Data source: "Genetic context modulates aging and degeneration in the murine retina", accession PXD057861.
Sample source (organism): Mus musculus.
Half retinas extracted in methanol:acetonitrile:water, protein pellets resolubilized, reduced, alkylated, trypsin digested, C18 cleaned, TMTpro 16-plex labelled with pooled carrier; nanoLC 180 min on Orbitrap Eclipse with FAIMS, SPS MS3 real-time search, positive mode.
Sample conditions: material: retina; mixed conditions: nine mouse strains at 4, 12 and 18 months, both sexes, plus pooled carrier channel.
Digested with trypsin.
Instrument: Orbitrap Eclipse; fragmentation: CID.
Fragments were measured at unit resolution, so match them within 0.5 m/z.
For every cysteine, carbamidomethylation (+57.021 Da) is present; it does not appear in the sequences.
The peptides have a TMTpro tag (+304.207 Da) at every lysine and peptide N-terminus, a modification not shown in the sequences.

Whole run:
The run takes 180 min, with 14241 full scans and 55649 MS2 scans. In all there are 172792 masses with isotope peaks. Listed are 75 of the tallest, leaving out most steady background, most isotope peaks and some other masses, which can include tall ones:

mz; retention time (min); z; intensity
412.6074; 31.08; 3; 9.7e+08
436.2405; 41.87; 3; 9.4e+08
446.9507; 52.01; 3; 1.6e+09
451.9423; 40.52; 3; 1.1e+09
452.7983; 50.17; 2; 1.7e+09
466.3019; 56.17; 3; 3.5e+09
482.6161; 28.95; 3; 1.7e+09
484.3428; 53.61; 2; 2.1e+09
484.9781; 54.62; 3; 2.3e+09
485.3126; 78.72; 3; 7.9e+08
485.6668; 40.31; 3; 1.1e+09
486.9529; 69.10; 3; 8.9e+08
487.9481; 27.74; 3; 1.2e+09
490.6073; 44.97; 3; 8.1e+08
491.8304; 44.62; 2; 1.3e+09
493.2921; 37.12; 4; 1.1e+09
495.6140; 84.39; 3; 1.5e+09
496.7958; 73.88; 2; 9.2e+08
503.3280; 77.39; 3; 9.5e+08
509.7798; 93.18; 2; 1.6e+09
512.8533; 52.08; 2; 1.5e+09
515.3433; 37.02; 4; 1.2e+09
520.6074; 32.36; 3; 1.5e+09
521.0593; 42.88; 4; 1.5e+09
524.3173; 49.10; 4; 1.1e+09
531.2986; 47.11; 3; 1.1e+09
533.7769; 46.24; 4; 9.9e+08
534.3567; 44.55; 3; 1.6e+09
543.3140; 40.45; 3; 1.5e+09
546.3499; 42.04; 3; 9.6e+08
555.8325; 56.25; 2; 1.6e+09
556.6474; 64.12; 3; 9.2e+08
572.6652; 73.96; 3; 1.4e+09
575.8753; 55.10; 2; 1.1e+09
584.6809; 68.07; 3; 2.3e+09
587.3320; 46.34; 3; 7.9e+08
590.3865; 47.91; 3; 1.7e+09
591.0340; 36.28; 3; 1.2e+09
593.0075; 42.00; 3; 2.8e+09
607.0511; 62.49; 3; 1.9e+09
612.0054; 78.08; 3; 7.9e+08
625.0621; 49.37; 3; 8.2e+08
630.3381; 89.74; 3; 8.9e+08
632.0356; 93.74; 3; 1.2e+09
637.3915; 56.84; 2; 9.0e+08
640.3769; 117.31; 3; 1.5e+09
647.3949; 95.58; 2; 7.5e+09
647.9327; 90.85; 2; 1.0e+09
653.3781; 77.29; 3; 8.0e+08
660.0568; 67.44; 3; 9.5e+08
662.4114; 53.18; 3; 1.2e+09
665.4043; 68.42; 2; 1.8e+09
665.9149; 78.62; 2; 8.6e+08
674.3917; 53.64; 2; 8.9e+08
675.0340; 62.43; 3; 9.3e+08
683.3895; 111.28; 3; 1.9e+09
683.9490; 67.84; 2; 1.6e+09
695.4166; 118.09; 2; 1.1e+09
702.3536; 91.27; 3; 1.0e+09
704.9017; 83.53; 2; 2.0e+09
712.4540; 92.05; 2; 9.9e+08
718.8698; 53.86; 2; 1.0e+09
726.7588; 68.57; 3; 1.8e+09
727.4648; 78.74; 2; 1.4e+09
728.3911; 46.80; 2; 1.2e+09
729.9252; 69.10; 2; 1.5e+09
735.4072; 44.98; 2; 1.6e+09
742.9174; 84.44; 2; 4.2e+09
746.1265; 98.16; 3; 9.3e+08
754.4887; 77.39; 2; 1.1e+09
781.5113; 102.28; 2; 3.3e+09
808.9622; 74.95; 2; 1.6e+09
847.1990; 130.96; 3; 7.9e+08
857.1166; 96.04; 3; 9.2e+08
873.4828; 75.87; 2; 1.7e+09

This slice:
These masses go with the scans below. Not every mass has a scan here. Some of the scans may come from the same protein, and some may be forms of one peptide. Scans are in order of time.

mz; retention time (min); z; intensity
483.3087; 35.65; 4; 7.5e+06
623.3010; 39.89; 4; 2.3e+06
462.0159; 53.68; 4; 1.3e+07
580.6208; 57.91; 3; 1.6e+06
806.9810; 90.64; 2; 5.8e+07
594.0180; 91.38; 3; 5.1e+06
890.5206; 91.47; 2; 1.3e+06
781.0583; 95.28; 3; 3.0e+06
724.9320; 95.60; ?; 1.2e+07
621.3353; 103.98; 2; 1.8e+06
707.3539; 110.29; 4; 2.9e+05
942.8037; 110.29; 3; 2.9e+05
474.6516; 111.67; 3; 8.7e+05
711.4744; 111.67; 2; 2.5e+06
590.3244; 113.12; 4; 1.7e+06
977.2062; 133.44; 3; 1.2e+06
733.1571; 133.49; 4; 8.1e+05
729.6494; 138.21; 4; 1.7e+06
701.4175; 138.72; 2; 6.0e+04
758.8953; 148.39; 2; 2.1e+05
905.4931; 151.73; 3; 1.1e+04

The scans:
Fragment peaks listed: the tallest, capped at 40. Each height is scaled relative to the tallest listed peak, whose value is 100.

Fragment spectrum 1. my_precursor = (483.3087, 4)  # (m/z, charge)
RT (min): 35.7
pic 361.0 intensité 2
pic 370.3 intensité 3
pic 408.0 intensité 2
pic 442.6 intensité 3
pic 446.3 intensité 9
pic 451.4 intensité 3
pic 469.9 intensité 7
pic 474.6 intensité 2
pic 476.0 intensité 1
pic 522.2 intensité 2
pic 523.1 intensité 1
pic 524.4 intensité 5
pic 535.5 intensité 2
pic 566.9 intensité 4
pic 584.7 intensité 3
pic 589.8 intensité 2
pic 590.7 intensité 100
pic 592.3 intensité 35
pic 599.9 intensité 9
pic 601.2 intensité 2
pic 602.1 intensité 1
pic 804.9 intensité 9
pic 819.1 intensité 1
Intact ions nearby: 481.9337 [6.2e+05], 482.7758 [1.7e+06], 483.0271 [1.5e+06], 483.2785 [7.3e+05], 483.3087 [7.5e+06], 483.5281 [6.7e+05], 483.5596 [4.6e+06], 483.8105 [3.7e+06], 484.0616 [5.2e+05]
Explained peaks: none
Sequence: unknown

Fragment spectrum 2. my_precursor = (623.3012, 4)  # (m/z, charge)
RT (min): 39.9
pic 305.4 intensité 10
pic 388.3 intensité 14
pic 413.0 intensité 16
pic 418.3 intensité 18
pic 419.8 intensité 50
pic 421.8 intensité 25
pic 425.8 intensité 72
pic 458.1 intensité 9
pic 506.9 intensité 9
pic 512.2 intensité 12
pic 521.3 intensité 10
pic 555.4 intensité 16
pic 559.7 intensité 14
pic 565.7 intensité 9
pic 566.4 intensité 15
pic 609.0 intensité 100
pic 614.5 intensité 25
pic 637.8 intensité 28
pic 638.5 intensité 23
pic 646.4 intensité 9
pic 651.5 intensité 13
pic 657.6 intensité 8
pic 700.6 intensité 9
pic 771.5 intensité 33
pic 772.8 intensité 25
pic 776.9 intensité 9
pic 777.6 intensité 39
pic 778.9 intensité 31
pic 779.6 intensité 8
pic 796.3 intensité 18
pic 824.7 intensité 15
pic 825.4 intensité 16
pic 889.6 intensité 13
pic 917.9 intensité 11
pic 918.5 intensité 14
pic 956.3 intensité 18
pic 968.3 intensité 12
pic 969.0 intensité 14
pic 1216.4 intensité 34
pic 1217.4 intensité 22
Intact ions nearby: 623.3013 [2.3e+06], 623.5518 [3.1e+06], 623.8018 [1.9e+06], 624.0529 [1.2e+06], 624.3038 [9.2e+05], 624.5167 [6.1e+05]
Explained peaks:
y4: 521.3
y6 +CD: 796.3
y7 +C: 956.3
y9 +PY: 1216.4
y9++: 609.0
y11++ +EK: 889.6
y12++ +G: 917.9
y13++ +T: 968.3
b1 +I: 418.3
b2 +H: 555.4
b5++ +TGE: 421.8
b6++ +K: 637.8
b7+++ +P: 458.1
b9+++ +YC: 565.7
b11+++ +CD: 657.6
b12+++ +E: 700.6
y9 isotope: 1217.4
Sequence: IHTGEKPYCCDECGR
Conf.: very high
From: Zinc finger protein 22 (Znf22, Q9ERU3)

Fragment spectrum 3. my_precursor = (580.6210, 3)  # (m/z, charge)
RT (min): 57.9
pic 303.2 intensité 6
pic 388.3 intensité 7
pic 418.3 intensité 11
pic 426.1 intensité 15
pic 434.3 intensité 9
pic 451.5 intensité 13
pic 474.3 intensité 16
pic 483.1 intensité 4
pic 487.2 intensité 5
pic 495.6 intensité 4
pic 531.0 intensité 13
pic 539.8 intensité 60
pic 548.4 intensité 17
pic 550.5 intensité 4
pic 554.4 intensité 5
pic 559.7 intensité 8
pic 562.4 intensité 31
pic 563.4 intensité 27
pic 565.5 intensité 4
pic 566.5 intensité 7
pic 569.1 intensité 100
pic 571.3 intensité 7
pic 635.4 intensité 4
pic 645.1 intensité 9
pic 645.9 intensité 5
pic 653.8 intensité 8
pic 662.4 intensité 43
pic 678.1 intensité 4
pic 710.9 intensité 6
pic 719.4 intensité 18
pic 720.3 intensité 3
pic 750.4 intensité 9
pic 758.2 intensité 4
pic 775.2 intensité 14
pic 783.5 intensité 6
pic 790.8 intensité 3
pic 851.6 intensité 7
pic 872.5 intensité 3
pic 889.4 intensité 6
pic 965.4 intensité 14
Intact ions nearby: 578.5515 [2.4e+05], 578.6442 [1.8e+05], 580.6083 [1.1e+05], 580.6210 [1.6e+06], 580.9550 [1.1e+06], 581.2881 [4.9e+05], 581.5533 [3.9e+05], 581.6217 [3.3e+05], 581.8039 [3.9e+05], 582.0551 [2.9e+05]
Explained peaks:
y2 +QR: 303.2
y3 +M: 434.3
y4 +N: 548.4
y5 +N: 662.4
y6++ +L: 388.3
y7 +N: 889.4
b1 +L: 418.3
b3 +CG: 635.4
b4 +D: 750.4
b5 +T: 851.6
b6 +N: 965.4
b7++ +L: 539.8
b9++ +NN: 653.8
b10++ +M: 719.4
b11++ +Q: 783.5
b6-H2O++: 474.3
b7-H2O++: 531.0
b9-H2O++: 645.1
a2: 550.5
Sequence: LCGDTNLNNMQR
Conf.: very high
From: Importin-5 (Ipo5, Q8BKC5)

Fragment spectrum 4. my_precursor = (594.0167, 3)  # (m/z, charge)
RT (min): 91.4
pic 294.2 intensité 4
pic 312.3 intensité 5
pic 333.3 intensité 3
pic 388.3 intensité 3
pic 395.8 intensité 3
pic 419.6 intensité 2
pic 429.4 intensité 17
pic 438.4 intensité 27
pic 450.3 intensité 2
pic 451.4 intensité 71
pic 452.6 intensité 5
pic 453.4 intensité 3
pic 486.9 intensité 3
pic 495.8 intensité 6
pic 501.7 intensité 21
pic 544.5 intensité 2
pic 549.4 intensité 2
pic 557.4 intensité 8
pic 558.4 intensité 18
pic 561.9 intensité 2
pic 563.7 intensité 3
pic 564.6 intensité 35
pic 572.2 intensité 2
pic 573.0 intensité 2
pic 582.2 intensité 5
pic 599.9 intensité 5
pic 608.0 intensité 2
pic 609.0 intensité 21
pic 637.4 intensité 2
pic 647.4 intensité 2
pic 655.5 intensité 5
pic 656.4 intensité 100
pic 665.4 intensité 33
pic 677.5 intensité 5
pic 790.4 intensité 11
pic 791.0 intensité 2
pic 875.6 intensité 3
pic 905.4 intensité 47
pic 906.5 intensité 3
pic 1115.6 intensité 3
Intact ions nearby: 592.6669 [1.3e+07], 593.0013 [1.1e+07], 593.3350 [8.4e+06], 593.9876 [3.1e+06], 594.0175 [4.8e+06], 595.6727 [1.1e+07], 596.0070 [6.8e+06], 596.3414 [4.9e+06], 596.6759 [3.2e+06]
Explained peaks:
y1 +K: 451.4
y2 +L: 564.6
y3++ +T: 333.3
y5 +PL: 875.6
y5++: 438.4
y6++ +D: 495.8
b3 +EDQ: 677.5
b4 +I: 790.4
b5 +D: 905.4
b6++ +P: 501.7
b7 +L: 1115.6
b7++: 558.4
b8++ +T: 609.0
y5-H2O++: 429.4
y6-H2O++: 486.9
b8-H2O++: 599.9
b9-H2O++: 656.4
y3 or b9++: 665.4
y1 isotope: 452.6
b5 isotope: 906.5
Sequence: EDQIDPLTLK
Conf.: very high
From: BBSome complex member BBS1 (Bbs1, Q3V3N7)

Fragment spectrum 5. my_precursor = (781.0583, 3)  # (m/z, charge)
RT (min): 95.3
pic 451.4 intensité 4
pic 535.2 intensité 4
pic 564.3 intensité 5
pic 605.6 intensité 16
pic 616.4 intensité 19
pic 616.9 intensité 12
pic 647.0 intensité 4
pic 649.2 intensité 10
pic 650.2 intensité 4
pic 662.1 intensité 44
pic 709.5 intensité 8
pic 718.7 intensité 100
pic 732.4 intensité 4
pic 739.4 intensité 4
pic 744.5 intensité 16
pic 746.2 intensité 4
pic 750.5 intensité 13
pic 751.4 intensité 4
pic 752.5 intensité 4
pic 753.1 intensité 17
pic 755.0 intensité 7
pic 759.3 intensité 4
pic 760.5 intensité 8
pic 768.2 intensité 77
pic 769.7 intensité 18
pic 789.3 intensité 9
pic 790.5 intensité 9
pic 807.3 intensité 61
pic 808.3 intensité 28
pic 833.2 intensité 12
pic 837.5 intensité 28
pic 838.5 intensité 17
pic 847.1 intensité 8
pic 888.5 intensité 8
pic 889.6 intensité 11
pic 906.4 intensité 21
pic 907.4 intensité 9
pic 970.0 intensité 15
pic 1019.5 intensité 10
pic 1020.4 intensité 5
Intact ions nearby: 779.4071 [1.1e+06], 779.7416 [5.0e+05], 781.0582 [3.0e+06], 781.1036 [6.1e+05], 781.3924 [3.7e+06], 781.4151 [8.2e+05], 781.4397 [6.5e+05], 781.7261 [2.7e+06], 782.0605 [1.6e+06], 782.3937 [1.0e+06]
Explained peaks:
y4: 535.2
y5 +N: 649.2
y6 +T: 750.5
y7 +G: 807.3
y8 +V: 906.4
y9 +L: 1019.5
y11++ +CL: 647.0
y13++ +PD: 753.1
b3 +YLQ: 709.5
b4 +Q: 837.5
b8++: 662.1
b9++ +L: 718.7
b10++ +V: 768.2
b12++ +GT: 847.1
b14++ +NM: 970.0
y6-H2O: 732.4
y7-H2O: 789.3
y8-H2O: 888.5
y5 isotope: 650.2
y6 isotope: 751.4
y7 isotope: 808.3
b4 isotope: 838.5
y8 isotope: 907.4
y9 isotope: 1020.4
Sequence: YLQQPDCLLVGTNMDNR
Conf.: very high
From: Glycerol-3-phosphate phosphatase (Pgp, Q8CHP8)

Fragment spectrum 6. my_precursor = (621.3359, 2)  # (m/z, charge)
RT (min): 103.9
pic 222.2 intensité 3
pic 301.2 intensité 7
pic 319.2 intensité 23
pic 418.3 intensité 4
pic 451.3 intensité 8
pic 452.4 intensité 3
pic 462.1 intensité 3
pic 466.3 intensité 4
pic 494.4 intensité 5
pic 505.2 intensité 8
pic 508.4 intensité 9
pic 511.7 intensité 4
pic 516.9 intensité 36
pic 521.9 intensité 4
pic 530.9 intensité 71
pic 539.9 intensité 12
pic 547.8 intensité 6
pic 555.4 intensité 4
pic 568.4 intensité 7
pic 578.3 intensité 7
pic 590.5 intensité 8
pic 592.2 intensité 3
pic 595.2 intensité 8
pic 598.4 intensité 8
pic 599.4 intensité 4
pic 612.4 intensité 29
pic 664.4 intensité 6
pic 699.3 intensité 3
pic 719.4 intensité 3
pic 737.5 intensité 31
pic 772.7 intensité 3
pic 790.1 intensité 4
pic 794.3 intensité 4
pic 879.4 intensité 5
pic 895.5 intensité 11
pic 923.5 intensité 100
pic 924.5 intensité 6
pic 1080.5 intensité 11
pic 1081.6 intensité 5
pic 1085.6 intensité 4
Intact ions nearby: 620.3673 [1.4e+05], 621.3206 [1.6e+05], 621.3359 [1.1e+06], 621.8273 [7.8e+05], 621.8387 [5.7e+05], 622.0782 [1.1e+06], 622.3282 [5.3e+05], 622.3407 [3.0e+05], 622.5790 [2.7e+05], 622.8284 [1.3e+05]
Explained peaks:
y2 +HY: 319.2
y3 +W: 505.2
b1 +L: 418.3
b3 +AT: 590.5
b4 +F: 737.5
b5 +W: 923.5
b6++ +H: 530.9
y2-H2O: 301.2
a5: 895.5
parent-H2O++: 612.4
b5 isotope: 924.5
Sequence: LATFWHY
Conf.: very high
From: ATP synthase F(0) complex subunit g, mitochondrial (Atp5mg, Q9CPQ8)

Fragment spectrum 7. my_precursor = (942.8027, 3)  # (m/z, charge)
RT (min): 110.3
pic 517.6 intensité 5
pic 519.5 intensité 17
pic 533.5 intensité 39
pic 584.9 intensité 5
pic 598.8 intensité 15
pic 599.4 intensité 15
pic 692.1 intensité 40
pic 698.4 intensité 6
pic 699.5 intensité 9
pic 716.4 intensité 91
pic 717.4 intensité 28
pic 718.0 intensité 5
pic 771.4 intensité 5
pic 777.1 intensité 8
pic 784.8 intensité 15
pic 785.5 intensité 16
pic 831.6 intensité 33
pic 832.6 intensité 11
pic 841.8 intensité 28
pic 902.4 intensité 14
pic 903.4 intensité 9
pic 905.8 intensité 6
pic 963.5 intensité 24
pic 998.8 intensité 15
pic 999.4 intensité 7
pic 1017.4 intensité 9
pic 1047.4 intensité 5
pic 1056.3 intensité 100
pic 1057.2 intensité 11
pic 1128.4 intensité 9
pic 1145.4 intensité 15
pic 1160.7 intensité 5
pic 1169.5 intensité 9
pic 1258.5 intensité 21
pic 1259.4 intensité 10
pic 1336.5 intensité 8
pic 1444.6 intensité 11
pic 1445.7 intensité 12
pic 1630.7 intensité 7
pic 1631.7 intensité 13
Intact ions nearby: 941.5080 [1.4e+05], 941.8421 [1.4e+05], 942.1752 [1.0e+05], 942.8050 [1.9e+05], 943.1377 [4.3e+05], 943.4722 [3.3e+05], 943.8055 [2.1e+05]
Explained peaks:
y6: 716.4
y8 +AD: 902.4
y9 +D: 1017.4
y10 +Q: 1145.4
y11 +L: 1258.5
y12 +W: 1444.6
y13 +W: 1630.7
b2 +VL: 517.6
b7++: 533.5
b8++ +M: 598.8
b9++ +W: 692.1
b10++ +W: 784.8
b11++ +L: 841.8
b12++ +Q: 905.8
b13++ +D: 963.5
b15++ +AD: 1056.3
b17++ +PE: 1169.5
y6-H2O: 698.4
y9-H2O: 999.4
y10-NH3: 1128.4
b4-H2O: 699.5
b5 or y7: 831.6
b14++ or y16++: 998.8
y8 isotope: 903.4
y11 isotope: 1259.4
y12 isotope: 1445.7
Sequence: VLLSNPHMWWLQDADPENNSR
Conf.: very high
From: NEDD8 ultimate buster 1 (Nub1, P54729)

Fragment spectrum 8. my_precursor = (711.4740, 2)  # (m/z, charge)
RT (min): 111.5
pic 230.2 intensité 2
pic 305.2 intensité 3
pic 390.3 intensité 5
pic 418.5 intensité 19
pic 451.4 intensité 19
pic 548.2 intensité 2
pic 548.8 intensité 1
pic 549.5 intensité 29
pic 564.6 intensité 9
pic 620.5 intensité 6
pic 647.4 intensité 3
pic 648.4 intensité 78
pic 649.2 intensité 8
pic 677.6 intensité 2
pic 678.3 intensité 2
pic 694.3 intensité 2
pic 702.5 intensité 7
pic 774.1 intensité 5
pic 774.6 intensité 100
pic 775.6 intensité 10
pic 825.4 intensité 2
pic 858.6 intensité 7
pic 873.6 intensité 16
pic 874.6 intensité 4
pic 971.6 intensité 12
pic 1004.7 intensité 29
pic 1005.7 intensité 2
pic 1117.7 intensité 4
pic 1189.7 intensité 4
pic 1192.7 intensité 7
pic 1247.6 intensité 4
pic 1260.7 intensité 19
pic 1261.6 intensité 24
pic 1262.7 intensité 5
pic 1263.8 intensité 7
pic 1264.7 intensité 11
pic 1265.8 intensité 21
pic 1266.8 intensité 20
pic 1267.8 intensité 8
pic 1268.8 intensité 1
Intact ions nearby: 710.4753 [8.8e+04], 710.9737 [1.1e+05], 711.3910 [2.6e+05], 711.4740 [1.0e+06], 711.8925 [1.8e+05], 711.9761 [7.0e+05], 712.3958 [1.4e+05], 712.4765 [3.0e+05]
Explained peaks:
y1 +K: 451.4
y2 +L: 564.6
y3 +L: 677.6
y4 +P: 774.6
y5 +V: 873.6
y6 +M: 1004.7
b1 +L: 418.5
b2 +M: 549.5
b3 +V: 648.4
b5 +PL: 858.6
b6 +L: 971.6
a1: 390.3
a3: 620.5
parent-H2O++: 702.5
b3 isotope: 649.2
y4 isotope: 775.6
y5 isotope: 874.6
y6 isotope: 1005.7
Sequence: LMVPLLK
Conf.: very high
From: Importin-5 (Ipo5, Q8BKC5)

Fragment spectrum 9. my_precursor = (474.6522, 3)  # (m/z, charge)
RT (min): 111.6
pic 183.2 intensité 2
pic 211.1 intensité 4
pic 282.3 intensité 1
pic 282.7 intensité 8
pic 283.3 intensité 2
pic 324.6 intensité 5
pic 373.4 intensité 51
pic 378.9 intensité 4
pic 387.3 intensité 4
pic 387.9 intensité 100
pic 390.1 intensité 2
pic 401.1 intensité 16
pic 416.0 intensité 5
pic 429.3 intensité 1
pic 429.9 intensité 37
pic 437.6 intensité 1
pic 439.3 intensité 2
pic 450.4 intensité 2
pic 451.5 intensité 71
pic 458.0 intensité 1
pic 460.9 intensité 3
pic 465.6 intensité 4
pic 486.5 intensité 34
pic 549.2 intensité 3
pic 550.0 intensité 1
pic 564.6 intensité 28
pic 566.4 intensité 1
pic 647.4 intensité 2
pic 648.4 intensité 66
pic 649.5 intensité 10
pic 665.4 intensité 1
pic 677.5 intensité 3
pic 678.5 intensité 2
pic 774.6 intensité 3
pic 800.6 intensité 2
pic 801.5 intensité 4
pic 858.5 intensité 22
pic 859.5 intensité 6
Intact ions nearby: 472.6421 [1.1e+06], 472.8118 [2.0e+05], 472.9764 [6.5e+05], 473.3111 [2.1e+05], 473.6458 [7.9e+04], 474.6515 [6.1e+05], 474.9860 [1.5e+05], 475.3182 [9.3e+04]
Same neutral mass as scan 8, in a different charge state and at about the same time. Shared peaks include that scan's b2, b3, b5, y1, y2, y3 and y4.
Explained peaks:
y1 +K: 451.5
y2 +L: 564.6
y2++: 282.7
y3 +L: 677.5
y4 +P: 774.6
y4++: 387.9
b2 +LM: 549.2
b3 +V: 648.4
b4++ +P: 373.4
b5 +L: 858.5
b5++: 429.9
b6++ +L: 486.5
y4-H2O++: 378.9
b3 isotope: 649.5
b5 isotope: 859.5
Sequence: LMVPLLK
Conf.: very high
From: Importin-5 (Ipo5, Q8BKC5)

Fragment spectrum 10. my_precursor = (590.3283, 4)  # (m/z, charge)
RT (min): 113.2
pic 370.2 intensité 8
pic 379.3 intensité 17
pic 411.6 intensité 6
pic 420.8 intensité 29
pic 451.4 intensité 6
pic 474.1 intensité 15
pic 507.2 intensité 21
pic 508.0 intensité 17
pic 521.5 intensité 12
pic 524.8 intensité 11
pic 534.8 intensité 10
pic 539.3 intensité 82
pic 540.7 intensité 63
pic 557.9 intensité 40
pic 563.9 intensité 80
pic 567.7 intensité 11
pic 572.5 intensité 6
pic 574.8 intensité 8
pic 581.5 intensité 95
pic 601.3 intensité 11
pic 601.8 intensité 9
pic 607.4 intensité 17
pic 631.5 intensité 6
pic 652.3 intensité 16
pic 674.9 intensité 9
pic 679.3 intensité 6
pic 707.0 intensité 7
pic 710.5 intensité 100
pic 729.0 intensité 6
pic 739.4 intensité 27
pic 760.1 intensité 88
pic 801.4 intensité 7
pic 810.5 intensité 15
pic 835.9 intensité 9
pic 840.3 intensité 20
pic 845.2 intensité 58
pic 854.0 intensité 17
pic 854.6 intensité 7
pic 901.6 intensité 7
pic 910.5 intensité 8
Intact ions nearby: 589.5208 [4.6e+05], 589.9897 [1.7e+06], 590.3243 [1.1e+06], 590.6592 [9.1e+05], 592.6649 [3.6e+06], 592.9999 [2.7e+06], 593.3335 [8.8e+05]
Explained peaks:
y3 +FGR: 379.3
y4 +C: 539.3
y5 +L: 652.3
y6 +S: 739.4
y6++: 370.2
y7 +T: 840.3
y7++: 420.8
b10++: 674.9
b11++ +A: 710.5
b12++ +V: 760.1
b13++ +T: 810.5
b14++ +S: 854.0
y13-H2O++: 707.0
b14-H2O++: 845.2
b15-H2O++: 901.6
Sequence: ALLNVIHAPDAVTSLCFGR
Conf.: high
From: BBSome complex member BBS1 (Bbs1, Q3V3N7)

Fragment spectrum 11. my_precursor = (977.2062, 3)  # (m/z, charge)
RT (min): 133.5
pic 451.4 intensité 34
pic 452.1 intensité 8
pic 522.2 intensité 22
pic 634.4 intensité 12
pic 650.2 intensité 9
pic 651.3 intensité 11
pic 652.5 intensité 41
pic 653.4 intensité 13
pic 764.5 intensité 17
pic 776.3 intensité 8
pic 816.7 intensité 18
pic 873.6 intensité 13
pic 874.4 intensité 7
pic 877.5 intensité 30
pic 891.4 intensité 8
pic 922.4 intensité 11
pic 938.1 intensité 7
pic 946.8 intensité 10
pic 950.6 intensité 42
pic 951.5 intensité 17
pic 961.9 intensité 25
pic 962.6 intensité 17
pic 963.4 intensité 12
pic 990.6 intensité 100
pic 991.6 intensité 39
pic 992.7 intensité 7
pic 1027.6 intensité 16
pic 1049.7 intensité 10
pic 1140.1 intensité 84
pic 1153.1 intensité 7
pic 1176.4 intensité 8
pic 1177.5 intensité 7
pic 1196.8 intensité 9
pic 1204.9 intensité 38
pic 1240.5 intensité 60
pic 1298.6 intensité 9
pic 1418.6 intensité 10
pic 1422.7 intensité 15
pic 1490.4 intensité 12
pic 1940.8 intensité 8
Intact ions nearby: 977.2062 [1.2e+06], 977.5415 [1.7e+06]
Explained peaks:
y1 +K: 451.4
y2 +A: 522.2
y4 +NQ: 764.5
y5 +W: 950.6
y6 +V: 1049.7
y11++: 816.7
y12++ +N: 873.6
y13++ +P: 922.4
b1 +F: 452.1
b3 +SL: 652.5
b5 +PQ: 877.5
b9++: 650.2
b18++: 1204.9
b19++ +A: 1240.5
b3-H2O: 634.4
a6: 962.6
b6 or b15++: 990.6
b3 isotope: 653.4
y5 isotope: 951.5
Sequence: FSLPQLPPNPLEQDVWNQAK
Conf.: very high
From: BBSome complex member BBS1 (Bbs1, Q3V3N7)

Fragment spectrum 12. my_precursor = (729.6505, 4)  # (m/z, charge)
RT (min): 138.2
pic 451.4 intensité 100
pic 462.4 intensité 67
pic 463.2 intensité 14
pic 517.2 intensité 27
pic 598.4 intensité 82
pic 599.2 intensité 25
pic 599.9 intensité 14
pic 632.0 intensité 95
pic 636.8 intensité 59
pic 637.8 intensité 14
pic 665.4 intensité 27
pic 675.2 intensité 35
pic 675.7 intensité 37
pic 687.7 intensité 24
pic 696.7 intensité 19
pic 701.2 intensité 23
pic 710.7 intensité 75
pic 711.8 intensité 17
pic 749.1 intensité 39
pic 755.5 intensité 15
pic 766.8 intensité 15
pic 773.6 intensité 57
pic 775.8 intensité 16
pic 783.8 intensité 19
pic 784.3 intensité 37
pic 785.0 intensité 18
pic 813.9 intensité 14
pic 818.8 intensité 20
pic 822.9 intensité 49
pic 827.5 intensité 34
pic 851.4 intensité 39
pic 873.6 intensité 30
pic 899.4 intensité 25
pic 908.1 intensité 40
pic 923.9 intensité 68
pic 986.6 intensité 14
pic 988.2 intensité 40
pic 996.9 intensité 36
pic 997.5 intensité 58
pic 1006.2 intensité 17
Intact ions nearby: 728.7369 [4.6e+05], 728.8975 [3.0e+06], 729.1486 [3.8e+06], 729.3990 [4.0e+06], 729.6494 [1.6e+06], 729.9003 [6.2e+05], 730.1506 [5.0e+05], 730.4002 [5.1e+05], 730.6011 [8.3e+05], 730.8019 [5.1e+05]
Explained peaks:
y1 +K: 451.4
y2 +F: 598.4
y5++ +PDL: 462.4
y10++: 749.1
y11++ +F: 822.9
y12++ +G: 851.4
y13++ +N: 908.1
b2 +LV: 517.2
b5 +IDQ: 873.6
b6 +I: 986.6
b10++: 710.7
b11++ +F: 784.3
b12++ +S: 827.5
b15++ +PNQ: 997.5
b15-H2O++: 988.2
y2 isotope: 599.2
Sequence: LVIDQIDNGFFSPNQPDLFK
Conf.: very high
From: Glycogen phosphorylase, liver form (Pygl, Q9ET01)

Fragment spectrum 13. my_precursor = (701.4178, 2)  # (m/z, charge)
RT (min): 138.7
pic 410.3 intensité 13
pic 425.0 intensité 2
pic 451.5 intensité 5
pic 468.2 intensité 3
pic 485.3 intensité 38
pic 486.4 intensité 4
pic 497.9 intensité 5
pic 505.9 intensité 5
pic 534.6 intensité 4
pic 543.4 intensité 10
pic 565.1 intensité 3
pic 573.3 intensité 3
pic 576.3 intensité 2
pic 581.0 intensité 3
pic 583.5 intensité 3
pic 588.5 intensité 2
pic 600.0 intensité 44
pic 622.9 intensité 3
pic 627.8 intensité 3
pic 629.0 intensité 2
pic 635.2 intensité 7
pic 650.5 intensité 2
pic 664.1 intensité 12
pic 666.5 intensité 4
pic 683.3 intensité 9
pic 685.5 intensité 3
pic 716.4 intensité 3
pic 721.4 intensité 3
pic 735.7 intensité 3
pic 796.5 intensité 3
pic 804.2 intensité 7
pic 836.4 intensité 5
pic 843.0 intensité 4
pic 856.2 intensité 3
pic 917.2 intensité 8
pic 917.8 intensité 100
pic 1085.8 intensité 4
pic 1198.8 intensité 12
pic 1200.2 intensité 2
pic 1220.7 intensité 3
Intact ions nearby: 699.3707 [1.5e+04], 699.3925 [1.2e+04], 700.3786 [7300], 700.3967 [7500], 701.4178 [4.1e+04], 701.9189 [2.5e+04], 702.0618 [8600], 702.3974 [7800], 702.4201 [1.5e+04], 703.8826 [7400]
Explained peaks:
y5: 485.3
b3 +SIA: 576.3
b6 +DLL: 917.8
b8 +PA: 1085.8
b9 +L: 1198.8
y5-NH3: 468.2
y5 isotope: 486.4
Sequence: SIADLLPALQG
Conf.: very high
From: Glycerol-3-phosphate phosphatase (Pgp, Q8CHP8)

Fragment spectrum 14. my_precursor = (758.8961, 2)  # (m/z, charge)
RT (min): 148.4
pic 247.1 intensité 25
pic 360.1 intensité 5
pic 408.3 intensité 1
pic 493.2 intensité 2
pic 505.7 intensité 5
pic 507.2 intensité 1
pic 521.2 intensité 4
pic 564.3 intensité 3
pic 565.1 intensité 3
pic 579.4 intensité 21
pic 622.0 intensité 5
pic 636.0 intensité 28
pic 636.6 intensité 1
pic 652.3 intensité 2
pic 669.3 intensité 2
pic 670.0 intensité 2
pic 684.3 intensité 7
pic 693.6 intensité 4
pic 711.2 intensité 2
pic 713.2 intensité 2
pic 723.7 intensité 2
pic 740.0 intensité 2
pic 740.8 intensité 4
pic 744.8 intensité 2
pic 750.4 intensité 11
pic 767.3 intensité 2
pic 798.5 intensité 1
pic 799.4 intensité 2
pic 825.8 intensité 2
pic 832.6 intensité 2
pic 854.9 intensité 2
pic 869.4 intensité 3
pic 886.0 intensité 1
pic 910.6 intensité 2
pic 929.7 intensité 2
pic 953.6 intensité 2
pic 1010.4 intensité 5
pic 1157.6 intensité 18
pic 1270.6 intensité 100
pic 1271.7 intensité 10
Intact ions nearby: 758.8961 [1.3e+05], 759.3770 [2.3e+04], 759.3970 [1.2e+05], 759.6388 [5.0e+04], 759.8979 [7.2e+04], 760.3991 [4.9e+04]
Explained peaks:
y2 +PM: 247.1
y3 +L: 360.1
y4 +F: 507.2
y7 +WPY: 953.6
b2 +ST: 493.2
b3 +A: 564.3
b6 +WPY: 1010.4
b7 +F: 1157.6
b8 +L: 1270.6
b8 isotope: 1271.7
Sequence: STAWPYFLPM
Conf.: very high
From: V-type proton ATPase subunit H (Atp6v1h, Q8BVE3)

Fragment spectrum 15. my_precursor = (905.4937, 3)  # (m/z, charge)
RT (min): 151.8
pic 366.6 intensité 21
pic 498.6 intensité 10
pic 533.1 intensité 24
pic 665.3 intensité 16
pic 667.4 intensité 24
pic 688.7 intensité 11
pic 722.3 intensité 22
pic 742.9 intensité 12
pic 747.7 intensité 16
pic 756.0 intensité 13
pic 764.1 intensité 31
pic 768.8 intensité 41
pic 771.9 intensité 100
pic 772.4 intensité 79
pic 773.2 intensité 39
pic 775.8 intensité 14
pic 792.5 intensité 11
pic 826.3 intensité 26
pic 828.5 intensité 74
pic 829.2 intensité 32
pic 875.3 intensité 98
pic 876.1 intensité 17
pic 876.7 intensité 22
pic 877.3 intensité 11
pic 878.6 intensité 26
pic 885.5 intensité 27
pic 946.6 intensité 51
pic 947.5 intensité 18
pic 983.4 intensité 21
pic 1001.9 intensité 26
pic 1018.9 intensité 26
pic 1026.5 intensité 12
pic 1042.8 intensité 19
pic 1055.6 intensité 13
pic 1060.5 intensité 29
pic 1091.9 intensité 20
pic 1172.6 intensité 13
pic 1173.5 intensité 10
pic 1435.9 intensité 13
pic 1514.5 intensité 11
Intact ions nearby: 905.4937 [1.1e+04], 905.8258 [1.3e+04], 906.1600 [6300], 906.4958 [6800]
Explained peaks:
y4: 533.1
y7 +PNM: 875.3
y8 +A: 946.6
y10 +LI: 1172.6
b10++: 665.3
b11++ +N: 722.3
b12++ +V: 771.9
b13++ +L: 828.5
b14++ +I: 885.5
b17++ +APN: 1026.5
b18++ +M: 1091.9
y8 isotope: 947.5
y10 isotope: 1173.5
Sequence: ADTNLGNILLNVLIAPNMPCTR
Conf.: low
From: Nuclear pore complex protein Nup50 (Nup50, Q9JIH2), if the peptide is right

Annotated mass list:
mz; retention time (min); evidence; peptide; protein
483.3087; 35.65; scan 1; no label; -
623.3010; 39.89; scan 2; IHTGEKPYCCDECGR; Znf22
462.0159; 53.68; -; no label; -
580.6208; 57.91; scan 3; LCGDTNLNNMQR; Ipo5
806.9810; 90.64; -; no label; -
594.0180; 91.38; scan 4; EDQIDPLTLK; Bbs1
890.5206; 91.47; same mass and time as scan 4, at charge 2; EDQIDPLTLK; Bbs1
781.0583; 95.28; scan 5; YLQQPDCLLVGTNMDNR; Pgp
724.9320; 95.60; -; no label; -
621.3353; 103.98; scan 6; LATFWHY; Atp5mg
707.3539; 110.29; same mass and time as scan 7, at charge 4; VLLSNPHMWWLQDADPENNSR; Nub1
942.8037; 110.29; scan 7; VLLSNPHMWWLQDADPENNSR; Nub1
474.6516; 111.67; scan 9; LMVPLLK; Ipo5
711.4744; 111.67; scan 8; LMVPLLK; Ipo5
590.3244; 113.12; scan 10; ALLNVIHAPDAVTSLCFGR; Bbs1
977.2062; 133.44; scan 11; FSLPQLPPNPLEQDVWNQAK; Bbs1
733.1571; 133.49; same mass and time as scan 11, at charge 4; FSLPQLPPNPLEQDVWNQAK; Bbs1
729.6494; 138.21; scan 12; LVIDQIDNGFFSPNQPDLFK; Pygl
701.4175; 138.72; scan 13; SIADLLPALQG; Pgp
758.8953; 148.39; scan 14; STAWPYFLPM; Atp6v1h
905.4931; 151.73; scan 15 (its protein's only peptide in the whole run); ADTNLGNILLNVLIAPNMPCTR (uncertain); Nup50, if the peptide is right (rests on one peptide)

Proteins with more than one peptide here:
- Scans 3, 8 and 9: 2 peptides of Importin-5 (Ipo5, Q8BKC5). These scans cover residues 265-276 and 706-712 of its 1097 residues.
- Scans 4, 10 and 11: 3 peptides of BBSome complex member BBS1 (Bbs1, Q3V3N7). These scans cover residues 124-153 and 362-380 of its 593 residues.
- Scans 5 and 13: 2 peptides of Glycerol-3-phosphate phosphatase (Pgp, Q8CHP8). These scans cover residues 187-203 and 311-321 of its 321 residues.